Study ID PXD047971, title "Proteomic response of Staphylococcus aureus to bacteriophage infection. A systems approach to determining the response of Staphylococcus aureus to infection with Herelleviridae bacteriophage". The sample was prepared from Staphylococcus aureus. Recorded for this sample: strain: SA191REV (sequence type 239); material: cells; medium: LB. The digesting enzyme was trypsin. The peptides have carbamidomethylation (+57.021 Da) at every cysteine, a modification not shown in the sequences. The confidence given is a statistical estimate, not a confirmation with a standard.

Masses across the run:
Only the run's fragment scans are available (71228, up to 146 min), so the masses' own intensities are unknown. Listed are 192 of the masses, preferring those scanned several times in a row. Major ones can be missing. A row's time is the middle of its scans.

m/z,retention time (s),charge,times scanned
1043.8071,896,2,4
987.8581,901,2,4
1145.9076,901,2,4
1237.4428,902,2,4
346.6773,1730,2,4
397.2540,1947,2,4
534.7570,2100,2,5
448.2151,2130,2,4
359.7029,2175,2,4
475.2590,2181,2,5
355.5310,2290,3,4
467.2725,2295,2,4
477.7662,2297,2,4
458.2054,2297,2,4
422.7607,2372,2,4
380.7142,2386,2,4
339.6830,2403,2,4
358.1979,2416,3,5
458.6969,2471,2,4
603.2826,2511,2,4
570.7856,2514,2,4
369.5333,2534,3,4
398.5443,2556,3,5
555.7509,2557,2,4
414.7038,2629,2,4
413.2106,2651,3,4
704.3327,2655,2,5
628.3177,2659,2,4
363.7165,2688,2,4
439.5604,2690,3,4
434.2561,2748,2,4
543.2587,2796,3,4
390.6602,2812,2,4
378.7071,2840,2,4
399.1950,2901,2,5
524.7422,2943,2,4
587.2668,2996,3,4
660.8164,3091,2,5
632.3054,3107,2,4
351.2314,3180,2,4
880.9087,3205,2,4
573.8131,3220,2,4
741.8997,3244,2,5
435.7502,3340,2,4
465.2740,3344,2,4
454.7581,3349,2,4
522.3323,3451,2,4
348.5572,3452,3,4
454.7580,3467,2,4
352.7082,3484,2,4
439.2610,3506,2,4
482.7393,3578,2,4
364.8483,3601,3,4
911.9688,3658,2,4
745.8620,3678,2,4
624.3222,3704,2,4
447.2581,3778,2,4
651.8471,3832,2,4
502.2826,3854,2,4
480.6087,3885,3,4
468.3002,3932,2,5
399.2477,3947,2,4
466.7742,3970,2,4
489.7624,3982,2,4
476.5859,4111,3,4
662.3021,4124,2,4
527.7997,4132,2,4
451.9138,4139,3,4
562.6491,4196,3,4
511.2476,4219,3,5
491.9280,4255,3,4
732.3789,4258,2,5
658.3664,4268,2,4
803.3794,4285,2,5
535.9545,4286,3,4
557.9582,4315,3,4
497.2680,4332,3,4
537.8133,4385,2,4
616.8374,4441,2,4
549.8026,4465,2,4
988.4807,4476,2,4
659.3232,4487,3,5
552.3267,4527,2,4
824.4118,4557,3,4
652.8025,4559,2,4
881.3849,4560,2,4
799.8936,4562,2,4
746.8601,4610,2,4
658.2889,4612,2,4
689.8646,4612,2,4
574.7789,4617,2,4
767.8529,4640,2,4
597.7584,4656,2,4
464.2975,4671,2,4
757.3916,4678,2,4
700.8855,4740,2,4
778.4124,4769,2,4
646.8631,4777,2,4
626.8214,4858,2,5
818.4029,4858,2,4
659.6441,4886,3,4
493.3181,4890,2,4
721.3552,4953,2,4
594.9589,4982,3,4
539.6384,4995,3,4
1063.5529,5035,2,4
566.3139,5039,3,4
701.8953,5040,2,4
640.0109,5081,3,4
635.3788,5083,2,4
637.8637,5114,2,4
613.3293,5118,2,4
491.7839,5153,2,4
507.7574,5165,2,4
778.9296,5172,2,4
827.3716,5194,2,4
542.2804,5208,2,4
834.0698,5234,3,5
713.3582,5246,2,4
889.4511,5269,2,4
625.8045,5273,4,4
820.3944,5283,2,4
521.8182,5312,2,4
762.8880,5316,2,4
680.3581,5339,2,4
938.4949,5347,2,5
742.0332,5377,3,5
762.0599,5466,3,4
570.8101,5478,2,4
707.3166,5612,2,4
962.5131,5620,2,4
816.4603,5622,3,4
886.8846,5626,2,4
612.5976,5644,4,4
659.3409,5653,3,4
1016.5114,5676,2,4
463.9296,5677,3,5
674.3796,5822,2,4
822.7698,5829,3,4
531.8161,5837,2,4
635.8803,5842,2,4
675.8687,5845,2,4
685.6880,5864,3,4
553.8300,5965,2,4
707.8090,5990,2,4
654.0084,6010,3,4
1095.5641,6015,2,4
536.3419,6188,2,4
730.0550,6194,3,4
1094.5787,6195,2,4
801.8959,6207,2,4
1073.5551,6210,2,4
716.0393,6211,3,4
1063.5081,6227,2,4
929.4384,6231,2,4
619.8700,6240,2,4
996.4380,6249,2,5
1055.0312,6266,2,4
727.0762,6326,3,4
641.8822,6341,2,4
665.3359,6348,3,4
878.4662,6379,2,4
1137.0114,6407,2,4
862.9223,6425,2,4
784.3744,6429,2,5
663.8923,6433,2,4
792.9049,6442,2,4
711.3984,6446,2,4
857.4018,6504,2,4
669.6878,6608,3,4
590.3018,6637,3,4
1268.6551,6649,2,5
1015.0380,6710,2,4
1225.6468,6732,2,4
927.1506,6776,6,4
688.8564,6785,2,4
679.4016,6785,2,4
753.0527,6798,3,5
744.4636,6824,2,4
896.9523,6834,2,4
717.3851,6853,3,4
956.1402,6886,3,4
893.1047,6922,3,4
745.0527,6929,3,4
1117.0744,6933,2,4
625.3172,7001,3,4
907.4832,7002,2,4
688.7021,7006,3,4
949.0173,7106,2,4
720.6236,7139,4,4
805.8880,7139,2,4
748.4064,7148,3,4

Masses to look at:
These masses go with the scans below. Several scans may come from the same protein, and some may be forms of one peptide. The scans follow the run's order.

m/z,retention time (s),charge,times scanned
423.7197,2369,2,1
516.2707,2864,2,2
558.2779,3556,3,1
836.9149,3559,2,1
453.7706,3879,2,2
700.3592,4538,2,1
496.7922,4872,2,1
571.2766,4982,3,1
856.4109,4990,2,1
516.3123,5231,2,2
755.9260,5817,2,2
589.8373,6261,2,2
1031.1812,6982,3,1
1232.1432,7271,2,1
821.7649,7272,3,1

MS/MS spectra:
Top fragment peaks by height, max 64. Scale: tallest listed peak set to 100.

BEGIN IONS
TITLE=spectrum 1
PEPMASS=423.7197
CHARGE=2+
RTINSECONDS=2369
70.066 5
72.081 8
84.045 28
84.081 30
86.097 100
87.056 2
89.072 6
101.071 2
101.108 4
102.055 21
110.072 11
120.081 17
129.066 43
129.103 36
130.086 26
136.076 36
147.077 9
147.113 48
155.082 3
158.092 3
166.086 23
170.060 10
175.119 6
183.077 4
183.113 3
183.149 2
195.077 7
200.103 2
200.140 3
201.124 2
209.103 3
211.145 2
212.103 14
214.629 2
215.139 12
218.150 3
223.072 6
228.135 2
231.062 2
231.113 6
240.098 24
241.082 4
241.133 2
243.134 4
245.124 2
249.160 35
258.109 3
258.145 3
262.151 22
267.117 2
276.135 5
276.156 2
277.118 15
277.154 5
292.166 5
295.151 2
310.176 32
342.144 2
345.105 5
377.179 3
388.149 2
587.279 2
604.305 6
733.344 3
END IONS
Candidates, best first:
- LENLDSR, 0.95
From: TPR-repeat-containing protein, putative component of Menaquinone-cytochrome C reductase (NCTC8317_01366, A0AB74Q0Z9)
Annotated peaks:
ion	m/z
y1 +R	175.119
y2 +S	262.151
y3 +D	377.179
y5 +NL	604.305
y6 +E	733.344
b2 +LE	243.134
y1-NH3	158.092
y2-NH3	245.124
y5-NH3	587.279
a2	215.139
E-H2O immonium	84.045
L/I immonium	86.097
N immonium	87.056
E immonium	102.055

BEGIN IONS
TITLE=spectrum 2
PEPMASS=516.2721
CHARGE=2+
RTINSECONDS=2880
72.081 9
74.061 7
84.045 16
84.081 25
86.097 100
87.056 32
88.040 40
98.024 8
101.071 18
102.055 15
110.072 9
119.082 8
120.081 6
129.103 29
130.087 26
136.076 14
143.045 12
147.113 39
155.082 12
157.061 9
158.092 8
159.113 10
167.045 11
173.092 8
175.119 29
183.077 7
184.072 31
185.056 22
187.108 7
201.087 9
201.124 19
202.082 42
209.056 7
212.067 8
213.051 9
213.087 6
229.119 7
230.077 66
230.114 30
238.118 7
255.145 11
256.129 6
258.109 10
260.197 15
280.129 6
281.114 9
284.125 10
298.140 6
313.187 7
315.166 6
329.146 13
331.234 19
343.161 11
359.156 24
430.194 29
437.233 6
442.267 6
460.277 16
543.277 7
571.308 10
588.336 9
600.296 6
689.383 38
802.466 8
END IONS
Candidates, best first:
- NDITQEAIK, 0.99
From: TPR-repeat-containing protein, putative component of Menaquinone-cytochrome C reductase (NCTC8317_01366, A0AB74Q0Z9)
Annotated peaks:
ion	m/z
y1 +K	147.113
y2 +I	260.197
y3 +A	331.234
y4 +E	460.277
y5 +Q	588.336
y6 +T	689.383
y7 +I	802.466
b2 +ND	230.077
b3 +I	343.161
y1-H2O	129.103
y1-NH3	130.087
y4-H2O	442.267
y5-NH3	571.308
b2-H2O	212.067
b2-NH3	213.051
a1	87.056
a2	202.082
a3	315.166
int EA-CO	173.092
int EA-H2O	183.077
int EA	201.087
int DI-CO	201.124
int DI	229.119
int TQ	230.114
int QE	258.109
int QEA	329.146
int TQE	359.156
int TQEA	430.194
T immonium	74.061
E-H2O immonium	84.045
K-NH3 immonium	84.081
L/I immonium	86.097
D immonium	88.040
Q immonium	101.071
E immonium	102.055

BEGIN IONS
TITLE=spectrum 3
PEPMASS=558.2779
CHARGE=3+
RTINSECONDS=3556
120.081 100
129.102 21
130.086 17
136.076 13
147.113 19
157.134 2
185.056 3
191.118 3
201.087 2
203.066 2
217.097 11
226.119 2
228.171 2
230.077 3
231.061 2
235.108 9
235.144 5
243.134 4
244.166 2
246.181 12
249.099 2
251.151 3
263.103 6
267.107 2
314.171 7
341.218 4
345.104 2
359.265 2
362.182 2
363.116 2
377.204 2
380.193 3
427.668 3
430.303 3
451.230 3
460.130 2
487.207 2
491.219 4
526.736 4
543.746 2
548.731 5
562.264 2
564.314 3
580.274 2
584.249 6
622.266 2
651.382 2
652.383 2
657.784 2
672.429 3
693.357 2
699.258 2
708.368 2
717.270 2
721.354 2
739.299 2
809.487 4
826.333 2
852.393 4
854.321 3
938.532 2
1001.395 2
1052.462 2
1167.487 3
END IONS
Candidates, best first:
- FDDNDKEHLEAIVK, 0.99
From: GAF domain protein (msrC, A0AAE8TIP6)
Annotated peaks:
ion	m/z
y1 +K	147.113
y2 +V	246.181
y3 +I	359.265
y4 +A	430.303
y6 +LE	672.429
y7 +H	809.487
y8 +E	938.532
b2 +FD	263.103
b8	1001.395
b10^2 +LE	622.266
b11^2 +A	657.784
y1-H2O	129.102
y1-NH3	130.086
y2-H2O	228.171
a2	235.108
int EA	201.087
int DD-CO	203.066
int DN	230.077
int DD	231.061
int LE	243.134
int EH-H2O	249.099
int HL	251.151
int EH	267.107
int LEA	314.171
int DDN	345.104
int EHL-H2O	362.182
int EHL	380.193
int HLEA	451.230
int DDND	460.130
F immonium	120.081

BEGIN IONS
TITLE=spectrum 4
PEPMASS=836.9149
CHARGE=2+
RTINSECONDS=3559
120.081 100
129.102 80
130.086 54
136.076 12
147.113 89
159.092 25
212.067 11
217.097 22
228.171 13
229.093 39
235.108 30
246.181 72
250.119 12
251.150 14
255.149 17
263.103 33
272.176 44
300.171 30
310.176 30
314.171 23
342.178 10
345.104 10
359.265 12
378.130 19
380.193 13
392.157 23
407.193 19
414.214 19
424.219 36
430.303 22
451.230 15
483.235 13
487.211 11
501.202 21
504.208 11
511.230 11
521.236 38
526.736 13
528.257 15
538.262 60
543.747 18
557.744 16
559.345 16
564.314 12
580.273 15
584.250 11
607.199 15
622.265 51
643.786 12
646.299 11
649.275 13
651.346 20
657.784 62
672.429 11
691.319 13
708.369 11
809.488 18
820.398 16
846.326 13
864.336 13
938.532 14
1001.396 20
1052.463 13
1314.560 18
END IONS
The same neutral mass as scan 3, at another charge and at about the same time. Shared peaks include scan 3's b11^2, y1, y2, y3, y4, y6, y7 and y8.
Candidates, best first:
- FDDNDKEHLEAIVK, 0.99
From: GAF domain protein (msrC, A0AAE8TIP6)
Annotated peaks:
ion	m/z
y1 +K	147.113
y2 +V	246.181
y3 +I	359.265
y4 +A	430.303
y5 +E	559.345
y6 +L	672.429
y7 +H	809.488
y8 +E	938.532
b2 +FD	263.103
b3 +D	378.130
b5 +ND	607.199
b7 +KE	864.336
b8 +H	1001.396
b8^2	501.202
b9^2 +L	557.744
b10^2 +E	622.265
b11 +A	1314.560
b11^2	657.784
y1-H2O	129.102
y1-NH3	130.086
y2-H2O	228.171
b7-H2O	846.326
b11-NH3^2	649.275
a2	235.108
int HL	251.150
int LEA	314.171
int DDN	345.104
int EHL	380.193
int HLEA	451.230
int NDKE	487.211
F immonium	120.081

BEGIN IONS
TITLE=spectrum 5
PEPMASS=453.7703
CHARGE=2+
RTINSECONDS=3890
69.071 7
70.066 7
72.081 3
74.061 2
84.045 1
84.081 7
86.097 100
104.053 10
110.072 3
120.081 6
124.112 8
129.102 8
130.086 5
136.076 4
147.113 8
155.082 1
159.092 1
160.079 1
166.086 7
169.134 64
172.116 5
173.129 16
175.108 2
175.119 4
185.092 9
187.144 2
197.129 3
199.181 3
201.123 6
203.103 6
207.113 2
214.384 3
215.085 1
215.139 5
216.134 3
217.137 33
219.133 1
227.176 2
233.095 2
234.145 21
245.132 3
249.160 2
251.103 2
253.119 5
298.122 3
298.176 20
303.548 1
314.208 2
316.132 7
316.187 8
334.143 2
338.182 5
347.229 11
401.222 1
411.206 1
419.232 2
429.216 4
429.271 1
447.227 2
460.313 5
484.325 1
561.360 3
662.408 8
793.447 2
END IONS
Candidates, best first:
- IMTTLLSK, 0.99
From: TPR-repeat-containing protein, putative component of Menaquinone-cytochrome C reductase (NCTC8317_01366, A0AB74Q0Z9)
Annotated peaks:
ion	m/z
y1 +K	147.113
y2 +S	234.145
y3 +L	347.229
y4 +L	460.313
y5 +T	561.360
y6 +T	662.408
y7 +M	793.447
b2 +IM	245.132
b4 +TT	447.227
y1-H2O	129.102
y1-NH3	130.086
y2-H2O	216.134
b4-H2O	429.216
a2	217.137
a4	419.232
int LS-CO	173.129
int TT-CO	175.108
int TT-H2O	185.092
int TL-CO	187.144
int TL-H2O	197.129
int LL-CO	199.181
int LS	201.123
int TT	203.103
int MT-H2O	215.085
int TL	215.139
int LL	227.176
int MT	233.095
int TTL-H2O	298.176
int LLS	314.208
int MTT-H2O	316.132
int TTL	316.187
int MTT	334.143
int TTLL	429.271
T immonium	74.061
K-NH3 immonium	84.081
L/I immonium	86.097
M immonium	104.053

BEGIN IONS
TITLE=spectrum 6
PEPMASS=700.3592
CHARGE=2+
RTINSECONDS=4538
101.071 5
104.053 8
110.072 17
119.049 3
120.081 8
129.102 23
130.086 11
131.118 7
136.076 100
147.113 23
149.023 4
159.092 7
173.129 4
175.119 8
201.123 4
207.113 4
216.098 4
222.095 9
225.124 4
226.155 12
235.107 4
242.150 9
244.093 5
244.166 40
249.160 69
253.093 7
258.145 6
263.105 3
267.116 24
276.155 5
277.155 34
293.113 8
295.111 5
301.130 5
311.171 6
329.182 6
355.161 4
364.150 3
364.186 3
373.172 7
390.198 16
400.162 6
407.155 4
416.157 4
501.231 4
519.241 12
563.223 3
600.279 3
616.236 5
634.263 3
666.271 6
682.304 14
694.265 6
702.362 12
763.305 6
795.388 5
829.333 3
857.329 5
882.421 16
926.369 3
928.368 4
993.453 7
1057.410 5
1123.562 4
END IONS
Candidates, best first:
- LYLQSLYENEK, 0.99
From: TPR-repeat-containing protein, putative component of Menaquinone-cytochrome C reductase (NCTC8317_01366, A0AB74Q0Z9)
Annotated peaks:
ion	m/z
y1 +K	147.113
y2 +E	276.155
y3 +N	390.198
y4 +E	519.241
y5 +Y	682.304
y6 +L	795.388
y7 +S	882.421
y9 +LQ	1123.562
b2 +LY	277.155
y1-H2O	129.102
y1-NH3	130.086
y2-H2O	258.145
y3-NH3	373.172
y4-H2O	501.231
y8-NH3	993.453
a2	249.160
int SL-CO	173.129
int SL	201.123
int QS	216.098
int LQ	242.150
int EN	244.093
int YE	293.113
int LQS-H2O	311.171
int LQS	329.182
int SLY	364.186
int YEN	407.155
Q immonium	101.071
Y immonium	136.076

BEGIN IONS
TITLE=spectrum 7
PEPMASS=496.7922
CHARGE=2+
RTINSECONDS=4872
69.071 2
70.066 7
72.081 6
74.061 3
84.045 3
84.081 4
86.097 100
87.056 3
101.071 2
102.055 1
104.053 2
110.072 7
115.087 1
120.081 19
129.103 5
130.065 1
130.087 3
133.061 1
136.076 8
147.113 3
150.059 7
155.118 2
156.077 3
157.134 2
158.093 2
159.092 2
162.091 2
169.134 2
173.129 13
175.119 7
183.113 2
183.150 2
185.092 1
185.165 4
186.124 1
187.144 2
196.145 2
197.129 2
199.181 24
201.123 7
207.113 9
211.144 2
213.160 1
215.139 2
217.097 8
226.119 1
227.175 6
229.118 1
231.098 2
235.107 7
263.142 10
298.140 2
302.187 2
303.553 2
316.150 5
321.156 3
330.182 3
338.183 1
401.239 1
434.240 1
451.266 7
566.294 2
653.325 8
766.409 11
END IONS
Candidates, best first:
- LILSDLYR, 0.99
From: TPR-repeat-containing protein, putative component of Menaquinone-cytochrome C reductase (NCTC8317_01366, A0AB74Q0Z9)
Annotated peaks:
ion	m/z
y1 +R	175.119
y2 +Y	338.183
y3 +L	451.266
y4 +D	566.294
y5 +S	653.325
y6 +L	766.409
b2 +LI	227.175
y1-NH3	158.093
y2-NH3	321.156
y3-NH3	434.240
a2	199.181
int LS-CO	173.129
int LS-H2O	183.113
int LS	201.123
int DL	229.118
int LSD-H2O	298.140
int LSD	316.150
L/I immonium	86.097
Y immonium	136.076

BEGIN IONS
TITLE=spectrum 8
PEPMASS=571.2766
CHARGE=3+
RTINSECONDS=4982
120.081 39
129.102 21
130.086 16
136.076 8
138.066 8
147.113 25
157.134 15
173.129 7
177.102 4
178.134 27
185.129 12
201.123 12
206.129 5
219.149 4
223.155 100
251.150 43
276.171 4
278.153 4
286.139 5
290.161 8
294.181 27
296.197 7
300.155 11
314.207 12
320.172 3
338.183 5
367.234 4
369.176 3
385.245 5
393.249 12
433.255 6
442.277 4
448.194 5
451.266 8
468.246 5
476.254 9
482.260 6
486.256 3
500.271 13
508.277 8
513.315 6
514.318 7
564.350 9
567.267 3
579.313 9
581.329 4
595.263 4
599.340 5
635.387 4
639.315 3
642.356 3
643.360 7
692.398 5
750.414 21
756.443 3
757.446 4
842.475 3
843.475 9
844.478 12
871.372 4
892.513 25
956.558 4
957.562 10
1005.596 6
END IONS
Candidates, best first:
- EAQHFFELAYPTMK, 0.90
From: TPR-repeat-containing protein, putative component of Menaquinone-cytochrome C reductase (NCTC8317_01366, A0AB74Q0Z9)
Annotated peaks:
ion	m/z
y1 +K	147.113
y2 +M	278.153
y4 +PT	476.254
y5 +Y	639.315
y1-H2O	129.102
y1-NH3	130.086
b4-H2O	448.194
b5-H2O	595.263
b7-H2O	871.372
F immonium	120.081
Y immonium	136.076
Likely co-fragmented peptide: HISLIADVFK (2+), giving b2 251.150, y2 294.181, b3 338.183, y3 393.249, b4 451.266, y4 508.277, b5 564.350, y5 579.313, b6 635.387, y6 692.398, b7 750.414, y8 892.513, y9 1005.596

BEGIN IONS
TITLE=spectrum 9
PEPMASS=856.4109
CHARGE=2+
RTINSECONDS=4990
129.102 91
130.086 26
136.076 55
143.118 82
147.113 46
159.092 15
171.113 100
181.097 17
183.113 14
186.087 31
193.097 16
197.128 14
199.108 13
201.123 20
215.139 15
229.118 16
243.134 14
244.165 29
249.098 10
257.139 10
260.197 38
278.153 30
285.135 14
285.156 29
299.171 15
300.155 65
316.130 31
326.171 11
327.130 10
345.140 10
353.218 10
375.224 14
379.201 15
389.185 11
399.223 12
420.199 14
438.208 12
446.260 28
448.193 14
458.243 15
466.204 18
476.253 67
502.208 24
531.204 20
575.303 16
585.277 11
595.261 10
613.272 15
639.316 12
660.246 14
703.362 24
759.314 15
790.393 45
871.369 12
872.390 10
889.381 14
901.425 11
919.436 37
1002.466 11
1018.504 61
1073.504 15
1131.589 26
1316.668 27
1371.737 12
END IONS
The same neutral mass as scan 8, at another charge and at about the same time. Shared peaks include that scan's y1, y2, y4 and y5.
Candidates, best first:
- EAQHFFELAYPTMK, 0.99
From: TPR-repeat-containing protein, putative component of Menaquinone-cytochrome C reductase (NCTC8317_01366, A0AB74Q0Z9)
Annotated peaks:
ion	m/z
y1 +K	147.113
y2 +M	278.153
y3 +T	379.201
y4 +P	476.253
y5 +Y	639.316
b4	466.204
b5 +F	613.272
b7 +FE	889.381
b8 +L	1002.466
b9 +A	1073.504
y1-H2O	129.102
y1-NH3	130.086
y4-H2O	458.243
b4-H2O	448.193
b5-H2O	595.261
b7-H2O	871.369
a4	438.208
a5	585.277
Y immonium	136.076

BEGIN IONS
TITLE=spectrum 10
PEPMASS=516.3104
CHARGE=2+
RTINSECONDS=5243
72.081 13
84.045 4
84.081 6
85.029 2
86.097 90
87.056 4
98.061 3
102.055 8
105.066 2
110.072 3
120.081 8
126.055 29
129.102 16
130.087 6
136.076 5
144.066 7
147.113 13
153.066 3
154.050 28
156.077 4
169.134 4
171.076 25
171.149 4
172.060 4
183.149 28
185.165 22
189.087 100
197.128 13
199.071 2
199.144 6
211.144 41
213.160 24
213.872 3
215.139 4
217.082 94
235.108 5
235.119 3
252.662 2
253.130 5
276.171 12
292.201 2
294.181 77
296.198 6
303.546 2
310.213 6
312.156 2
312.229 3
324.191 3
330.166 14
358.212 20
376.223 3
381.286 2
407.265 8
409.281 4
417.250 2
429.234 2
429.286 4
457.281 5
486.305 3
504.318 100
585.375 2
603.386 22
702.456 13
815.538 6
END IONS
Candidates, best first:
- SEIVVPIFK, 0.99
From: GAF domain protein (msrC, A0AAE8TIP6)
Annotated peaks:
ion	m/z
y1 +K	147.113
y2 +F	294.181
y3 +I	407.265
y4 +P	504.318
y4^2	252.662
y5 +V	603.386
y6 +V	702.456
y7 +I	815.538
b2 +SE	217.082
b3 +I	330.166
b4 +V	429.234
y1-H2O	129.102
y1-NH3	130.087
y2-H2O	276.171
y4-H2O	486.305
b2-H2O	199.071
b3-H2O	312.156
a2	189.087
int VP-CO	169.134
int VV-CO	171.149
int PI-CO	183.149
int IV-CO	185.165
int VP	197.128
int VV	199.144
int PI	211.144
int IV	213.160
int VVP	296.198
int VPI	310.213
int IVV	312.229
int PIF	358.212
int IVVP	409.281
int VPIF	457.281
V immonium	72.081
E-H2O immonium	84.045
K-NH3 immonium	84.081
L/I immonium	86.097
E immonium	102.055
F immonium	120.081

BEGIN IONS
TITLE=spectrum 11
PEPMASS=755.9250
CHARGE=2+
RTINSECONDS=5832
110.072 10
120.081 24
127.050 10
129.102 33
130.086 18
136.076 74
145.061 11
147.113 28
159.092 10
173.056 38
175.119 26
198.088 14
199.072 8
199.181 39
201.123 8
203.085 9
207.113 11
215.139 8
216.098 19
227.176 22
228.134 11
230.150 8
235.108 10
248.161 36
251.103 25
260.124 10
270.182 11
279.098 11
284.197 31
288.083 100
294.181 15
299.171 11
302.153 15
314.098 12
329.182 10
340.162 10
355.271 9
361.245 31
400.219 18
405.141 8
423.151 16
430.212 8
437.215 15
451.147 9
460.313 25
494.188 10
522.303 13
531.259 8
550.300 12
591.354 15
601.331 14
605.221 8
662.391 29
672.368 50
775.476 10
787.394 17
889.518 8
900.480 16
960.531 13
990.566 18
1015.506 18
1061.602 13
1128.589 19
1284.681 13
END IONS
Candidates, best first:
- IIGVLDIDAPITDR, 0.99
From: GAF domain protein (msrC, A0AAE8TIP6)
Annotated peaks:
ion	m/z
y1 +R	175.119
y5	601.331
y6 +A	672.368
y7 +D	787.394
y8 +I	900.480
y9 +D	1015.506
y10 +L	1128.589
y12 +GV	1284.681
b2 +II	227.176
b3 +G	284.197
a2	199.181
int IGV	270.182

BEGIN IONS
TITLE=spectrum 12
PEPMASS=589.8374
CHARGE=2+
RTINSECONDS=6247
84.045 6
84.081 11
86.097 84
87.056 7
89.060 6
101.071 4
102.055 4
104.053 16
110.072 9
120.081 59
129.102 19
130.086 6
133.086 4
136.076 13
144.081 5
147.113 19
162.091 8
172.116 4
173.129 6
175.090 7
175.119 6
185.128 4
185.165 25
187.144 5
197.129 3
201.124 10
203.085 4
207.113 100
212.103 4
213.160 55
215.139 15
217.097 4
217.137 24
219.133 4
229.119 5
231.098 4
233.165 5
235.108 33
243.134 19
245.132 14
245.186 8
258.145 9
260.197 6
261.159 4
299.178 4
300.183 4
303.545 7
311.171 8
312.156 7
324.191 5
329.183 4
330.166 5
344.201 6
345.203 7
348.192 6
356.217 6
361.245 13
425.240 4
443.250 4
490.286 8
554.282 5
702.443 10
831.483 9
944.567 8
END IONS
Candidates, best first:
- SFLEIVETLK, 0.99
From: Endoribonuclease YoeB (CNH36_13780, X5DYX7)
Annotated peaks:
ion	m/z
y1 +K	147.113
y2 +L	260.197
y3 +T	361.245
y4 +E	490.286
y6 +IV	702.443
y7 +E	831.483
y8 +L	944.567
b2 +SF	235.108
b3 +L	348.192
y1-H2O	129.102
y1-NH3	130.086
b2-H2O	217.097
a2	207.113
int IV-CO	185.165
int TL-CO	187.144
int TL-H2O	197.129
int VE-CO	201.124
int IV	213.160
int TL	215.139
int VE	229.119
int ET	231.098
int FL-CO	233.165
int LE	243.134
int FL	261.159
int VET-H2O	312.156
int VET	330.166
int LEI	356.217
int IVET	443.250
E-H2O immonium	84.045
K-NH3 immonium	84.081
L/I immonium	86.097
E immonium	102.055
F immonium	120.081

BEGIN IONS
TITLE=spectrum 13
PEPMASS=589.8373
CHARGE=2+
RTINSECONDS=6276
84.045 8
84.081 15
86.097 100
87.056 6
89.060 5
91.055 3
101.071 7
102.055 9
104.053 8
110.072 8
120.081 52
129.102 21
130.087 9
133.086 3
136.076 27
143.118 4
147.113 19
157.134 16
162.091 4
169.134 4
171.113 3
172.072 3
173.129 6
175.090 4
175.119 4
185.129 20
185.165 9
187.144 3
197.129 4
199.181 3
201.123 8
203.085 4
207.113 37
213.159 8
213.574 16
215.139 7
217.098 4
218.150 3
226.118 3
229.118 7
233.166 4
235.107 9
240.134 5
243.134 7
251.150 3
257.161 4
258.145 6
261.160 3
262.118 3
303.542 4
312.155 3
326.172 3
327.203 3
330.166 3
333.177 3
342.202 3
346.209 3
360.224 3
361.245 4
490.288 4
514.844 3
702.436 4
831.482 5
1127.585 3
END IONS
Same precursor as scan 12 and at about the same time. Recurring here: scan 12's b2, y1, y3, y4, y6 and y7.
Candidates, best first:
- SFLEIVETLK, 0.99
From: Endoribonuclease YoeB (CNH36_13780, X5DYX7)
Annotated peaks:
ion	m/z
y1 +K	147.113
y3 +TL	361.245
y4 +E	490.288
y6 +IV	702.436
y7 +E	831.482
b2 +SF	235.107
y1-H2O	129.102
y1-NH3	130.087
b2-H2O	217.098
a2	207.113
int IV-CO	185.165
int TL-CO	187.144
int TL-H2O	197.129
int VE-CO	201.123
int IV	213.159
int TL	215.139
int VE	229.118
int FL-CO	233.166
int LE	243.134
int FL	261.160
int VET-H2O	312.155
int VET	330.166
int EIV	342.202
E-H2O immonium	84.045
K-NH3 immonium	84.081
L/I immonium	86.097
E immonium	102.055
F immonium	120.081

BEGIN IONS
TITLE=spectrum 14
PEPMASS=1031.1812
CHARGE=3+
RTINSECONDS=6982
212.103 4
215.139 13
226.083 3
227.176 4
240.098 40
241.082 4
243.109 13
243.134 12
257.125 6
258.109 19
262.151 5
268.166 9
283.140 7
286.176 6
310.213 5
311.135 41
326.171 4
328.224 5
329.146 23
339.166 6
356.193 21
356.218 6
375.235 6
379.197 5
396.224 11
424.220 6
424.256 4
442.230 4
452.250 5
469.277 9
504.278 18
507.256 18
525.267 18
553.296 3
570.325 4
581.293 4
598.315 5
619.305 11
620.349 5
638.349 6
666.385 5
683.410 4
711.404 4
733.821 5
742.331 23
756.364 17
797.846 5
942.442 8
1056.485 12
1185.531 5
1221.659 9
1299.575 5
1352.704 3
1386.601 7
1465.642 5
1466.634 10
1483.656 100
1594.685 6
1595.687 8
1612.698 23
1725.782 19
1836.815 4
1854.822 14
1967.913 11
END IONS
Candidates, best first:
- EQAITILNQLLELEPSNENWHDELSR, 0.99
From: TPR-repeat-containing protein, putative component of Menaquinone-cytochrome C reductase (NCTC8317_01366, A0AB74Q0Z9)
Annotated peaks:
ion	m/z
y2 +SR	262.151
y3 +L	375.235
y4 +E	504.278
y5 +D	619.305
y6 +H	756.364
y7 +W	942.442
y8 +N	1056.485
y9 +E	1185.531
y10 +N	1299.575
y11 +S	1386.601
y12 +P	1483.656
y12^2	742.331
y13 +E	1612.698
y14 +L	1725.782
y15 +E	1854.822
y16 +L	1967.913
b2 +EQ	258.109
b3 +A	329.146
b4 +I	442.230
y12-H2O	1465.642
y12-NH3	1466.634
y12-NH3^2	733.821
y13-H2O	1594.685
y13-H2O^2	797.846
y15-H2O	1836.815
b2-H2O	240.098
b2-NH3	241.082
b3-H2O	311.135
b4-H2O	424.220
b5-H2O	525.267
b6-H2O	638.349
int IT	215.139
int IL	227.176
int NQ	243.109
int LE	243.134
int AIT-H2O	268.166
int AIT	286.176
int ITI-H2O	310.213
int ITI	328.224
int LNQ	356.193
int LLE	356.218
int ILNQ	469.277
y13-H2O 13C	1595.687

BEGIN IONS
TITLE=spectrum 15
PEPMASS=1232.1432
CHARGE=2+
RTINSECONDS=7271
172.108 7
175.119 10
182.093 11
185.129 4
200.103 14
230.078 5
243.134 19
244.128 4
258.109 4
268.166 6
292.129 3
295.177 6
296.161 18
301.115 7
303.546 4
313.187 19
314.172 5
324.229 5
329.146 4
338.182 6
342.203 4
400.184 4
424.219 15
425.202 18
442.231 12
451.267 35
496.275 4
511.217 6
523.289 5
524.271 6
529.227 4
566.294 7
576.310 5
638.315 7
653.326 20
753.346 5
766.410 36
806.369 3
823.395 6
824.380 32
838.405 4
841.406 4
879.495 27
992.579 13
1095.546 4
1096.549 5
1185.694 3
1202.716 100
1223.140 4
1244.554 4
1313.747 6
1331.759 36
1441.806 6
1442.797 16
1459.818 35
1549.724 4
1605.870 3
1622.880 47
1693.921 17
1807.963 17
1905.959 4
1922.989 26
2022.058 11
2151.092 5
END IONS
Compared with scan 7, the neutral mass is about 1470.70 Da heavier. Shared peaks include that scan's y1, y2, y3, y4, y5 and y6.
Candidates, best first:
- QALEVDNAYQEPLLILSDLYR, 0.99
From: TPR-repeat-containing protein, putative component of Menaquinone-cytochrome C reductase (NCTC8317_01366, A0AB74Q0Z9)
Annotated peaks:
ion	m/z
y1 +R	175.119
y2 +Y	338.182
y3 +L	451.267
y4 +D	566.294
y5 +S	653.326
y6 +L	766.410
y7 +I	879.495
y8 +L	992.579
y10 +PL	1202.716
y11 +E	1331.759
y12 +Q	1459.818
y13 +Y	1622.880
y14 +A	1693.921
y15 +N	1807.963
y16 +D	1922.989
y17 +V	2022.058
y18 +E	2151.092
b2 +QA	200.103
b3 +L	313.187
b4 +E	442.231
b8	841.406
y10-NH3	1185.694
y11-H2O	1313.747
y12-H2O	1441.806
y12-NH3	1442.797
y16-NH3	1905.959
b2-H2O	182.093
b3-H2O	295.177
b3-NH3	296.161
b4-H2O	424.219
b4-NH3	425.202
b5-H2O	523.289
b5-NH3	524.271
b6-H2O	638.315
b7-NH3	753.346
b8-H2O	823.395
b8-NH3	824.380
b11-NH3	1244.554
a2	172.108
precursor-H2O^2	1223.140
int AL	185.129
int DN	230.078
int LE	243.134
int QE	258.109
int YQ	292.129
int DNA	301.115
int ALE	314.172
int PLL	324.229
int VDN	329.146
int LEV	342.203
int VDNA	400.184

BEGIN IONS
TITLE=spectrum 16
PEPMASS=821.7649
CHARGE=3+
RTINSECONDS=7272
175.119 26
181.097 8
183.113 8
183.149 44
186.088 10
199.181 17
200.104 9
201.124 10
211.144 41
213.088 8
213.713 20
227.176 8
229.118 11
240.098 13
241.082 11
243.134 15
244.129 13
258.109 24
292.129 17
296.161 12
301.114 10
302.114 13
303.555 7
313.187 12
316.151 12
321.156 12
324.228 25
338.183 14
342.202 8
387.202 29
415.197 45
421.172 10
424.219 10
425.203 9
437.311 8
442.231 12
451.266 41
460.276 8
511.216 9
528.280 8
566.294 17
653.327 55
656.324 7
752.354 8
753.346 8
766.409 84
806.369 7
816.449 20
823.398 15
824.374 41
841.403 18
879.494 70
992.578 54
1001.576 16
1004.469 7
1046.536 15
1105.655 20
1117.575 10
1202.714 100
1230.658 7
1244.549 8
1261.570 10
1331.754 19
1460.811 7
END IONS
Same neutral mass as scan 15, at another charge and at about the same time. Recurring here: scan 15's y3, y4, y5, y6, y7, y8, y10 and y11.
Candidates, best first:
- QALEVDNAYQEPLLILSDLYR, 0.99
From: TPR-repeat-containing protein, putative component of Menaquinone-cytochrome C reductase (NCTC8317_01366, A0AB74Q0Z9)
Annotated peaks:
ion	m/z
y1 +R	175.119
y2 +Y	338.183
y3 +L	451.266
y4 +D	566.294
y5 +S	653.327
y6 +L	766.409
y7 +I	879.494
y8 +L	992.578
y9 +L	1105.655
y10 +P	1202.714
y11 +E	1331.754
b2 +QA	200.104
b3 +L	313.187
b4 +E	442.231
b6 +VD	656.324
b8 +NA	841.403
b9 +Y	1004.469
b11 +QE	1261.570
y2-NH3	321.156
b3-NH3	296.161
b4-H2O	424.219
b4-NH3	425.203
b7-H2O	752.354
b7-NH3	753.346
b8-H2O	823.398
b8-NH3	824.374
b11-NH3	1244.549
int LS-H2O	183.113
int PL-CO	183.149
int NA	186.088
int LL-CO	199.181
int LS	201.124
int PL	211.144
int LL	227.176
int EV	229.118
int QE-H2O	240.098
int LE	243.134
int QE	258.109
int YQ	292.129
int DNA	301.114
int LSD	316.151
int PLL	324.228
int LEV	342.202
int YQE	421.172
int PLLI	437.311

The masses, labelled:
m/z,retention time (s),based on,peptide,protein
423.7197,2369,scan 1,LENLDSR,"TPR-repeat-containing protein, putative component of Menaquinone-cytochrome C reductase (A0AB74Q0Z9)"
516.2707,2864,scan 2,NDITQEAIK,"TPR-repeat-containing protein, putative component of Menaquinone-cytochrome C reductase (A0AB74Q0Z9)"
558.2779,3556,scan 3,FDDNDKEHLEAIVK,msrC
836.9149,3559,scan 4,FDDNDKEHLEAIVK,msrC
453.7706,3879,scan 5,IMTTLLSK,"TPR-repeat-containing protein, putative component of Menaquinone-cytochrome C reductase (A0AB74Q0Z9)"
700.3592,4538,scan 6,LYLQSLYENEK,"TPR-repeat-containing protein, putative component of Menaquinone-cytochrome C reductase (A0AB74Q0Z9)"
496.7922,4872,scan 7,LILSDLYR,"TPR-repeat-containing protein, putative component of Menaquinone-cytochrome C reductase (A0AB74Q0Z9)"
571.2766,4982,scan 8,EAQHFFELAYPTMK,"TPR-repeat-containing protein, putative component of Menaquinone-cytochrome C reductase (A0AB74Q0Z9)"
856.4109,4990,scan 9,EAQHFFELAYPTMK,"TPR-repeat-containing protein, putative component of Menaquinone-cytochrome C reductase (A0AB74Q0Z9)"
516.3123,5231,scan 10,SEIVVPIFK,msrC
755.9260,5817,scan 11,IIGVLDIDAPITDR,msrC
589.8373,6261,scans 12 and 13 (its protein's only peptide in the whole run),SFLEIVETLK,Endoribonuclease YoeB (X5DYX7) (rests on one peptide)
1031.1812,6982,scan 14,EQAITILNQLLELEPSNENWHDELSR,"TPR-repeat-containing protein, putative component of Menaquinone-cytochrome C reductase (A0AB74Q0Z9)"
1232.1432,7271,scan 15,QALEVDNAYQEPLLILSDLYR,"TPR-repeat-containing protein, putative component of Menaquinone-cytochrome C reductase (A0AB74Q0Z9)"
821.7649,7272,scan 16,QALEVDNAYQEPLLILSDLYR,"TPR-repeat-containing protein, putative component of Menaquinone-cytochrome C reductase (A0AB74Q0Z9)"

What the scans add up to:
- Scans 1, 2, 5, 6, 7, 8, 9, 14, 15 and 16: 8 peptides of TPR-repeat-containing protein, putative component of Menaquinone-cytochrome C reductase (NCTC8317_01366, A0AB74Q0Z9). These scans cover residues 16-22, 213-229, 238-248, 293-313, 353-366 and 386-411 of its 414 residues.
- Scans 3, 4, 10 and 11: 3 peptides of GAF domain protein (msrC, A0AAE8TIP6). These scans cover residues 108-116 and 120-147 of its 154 residues.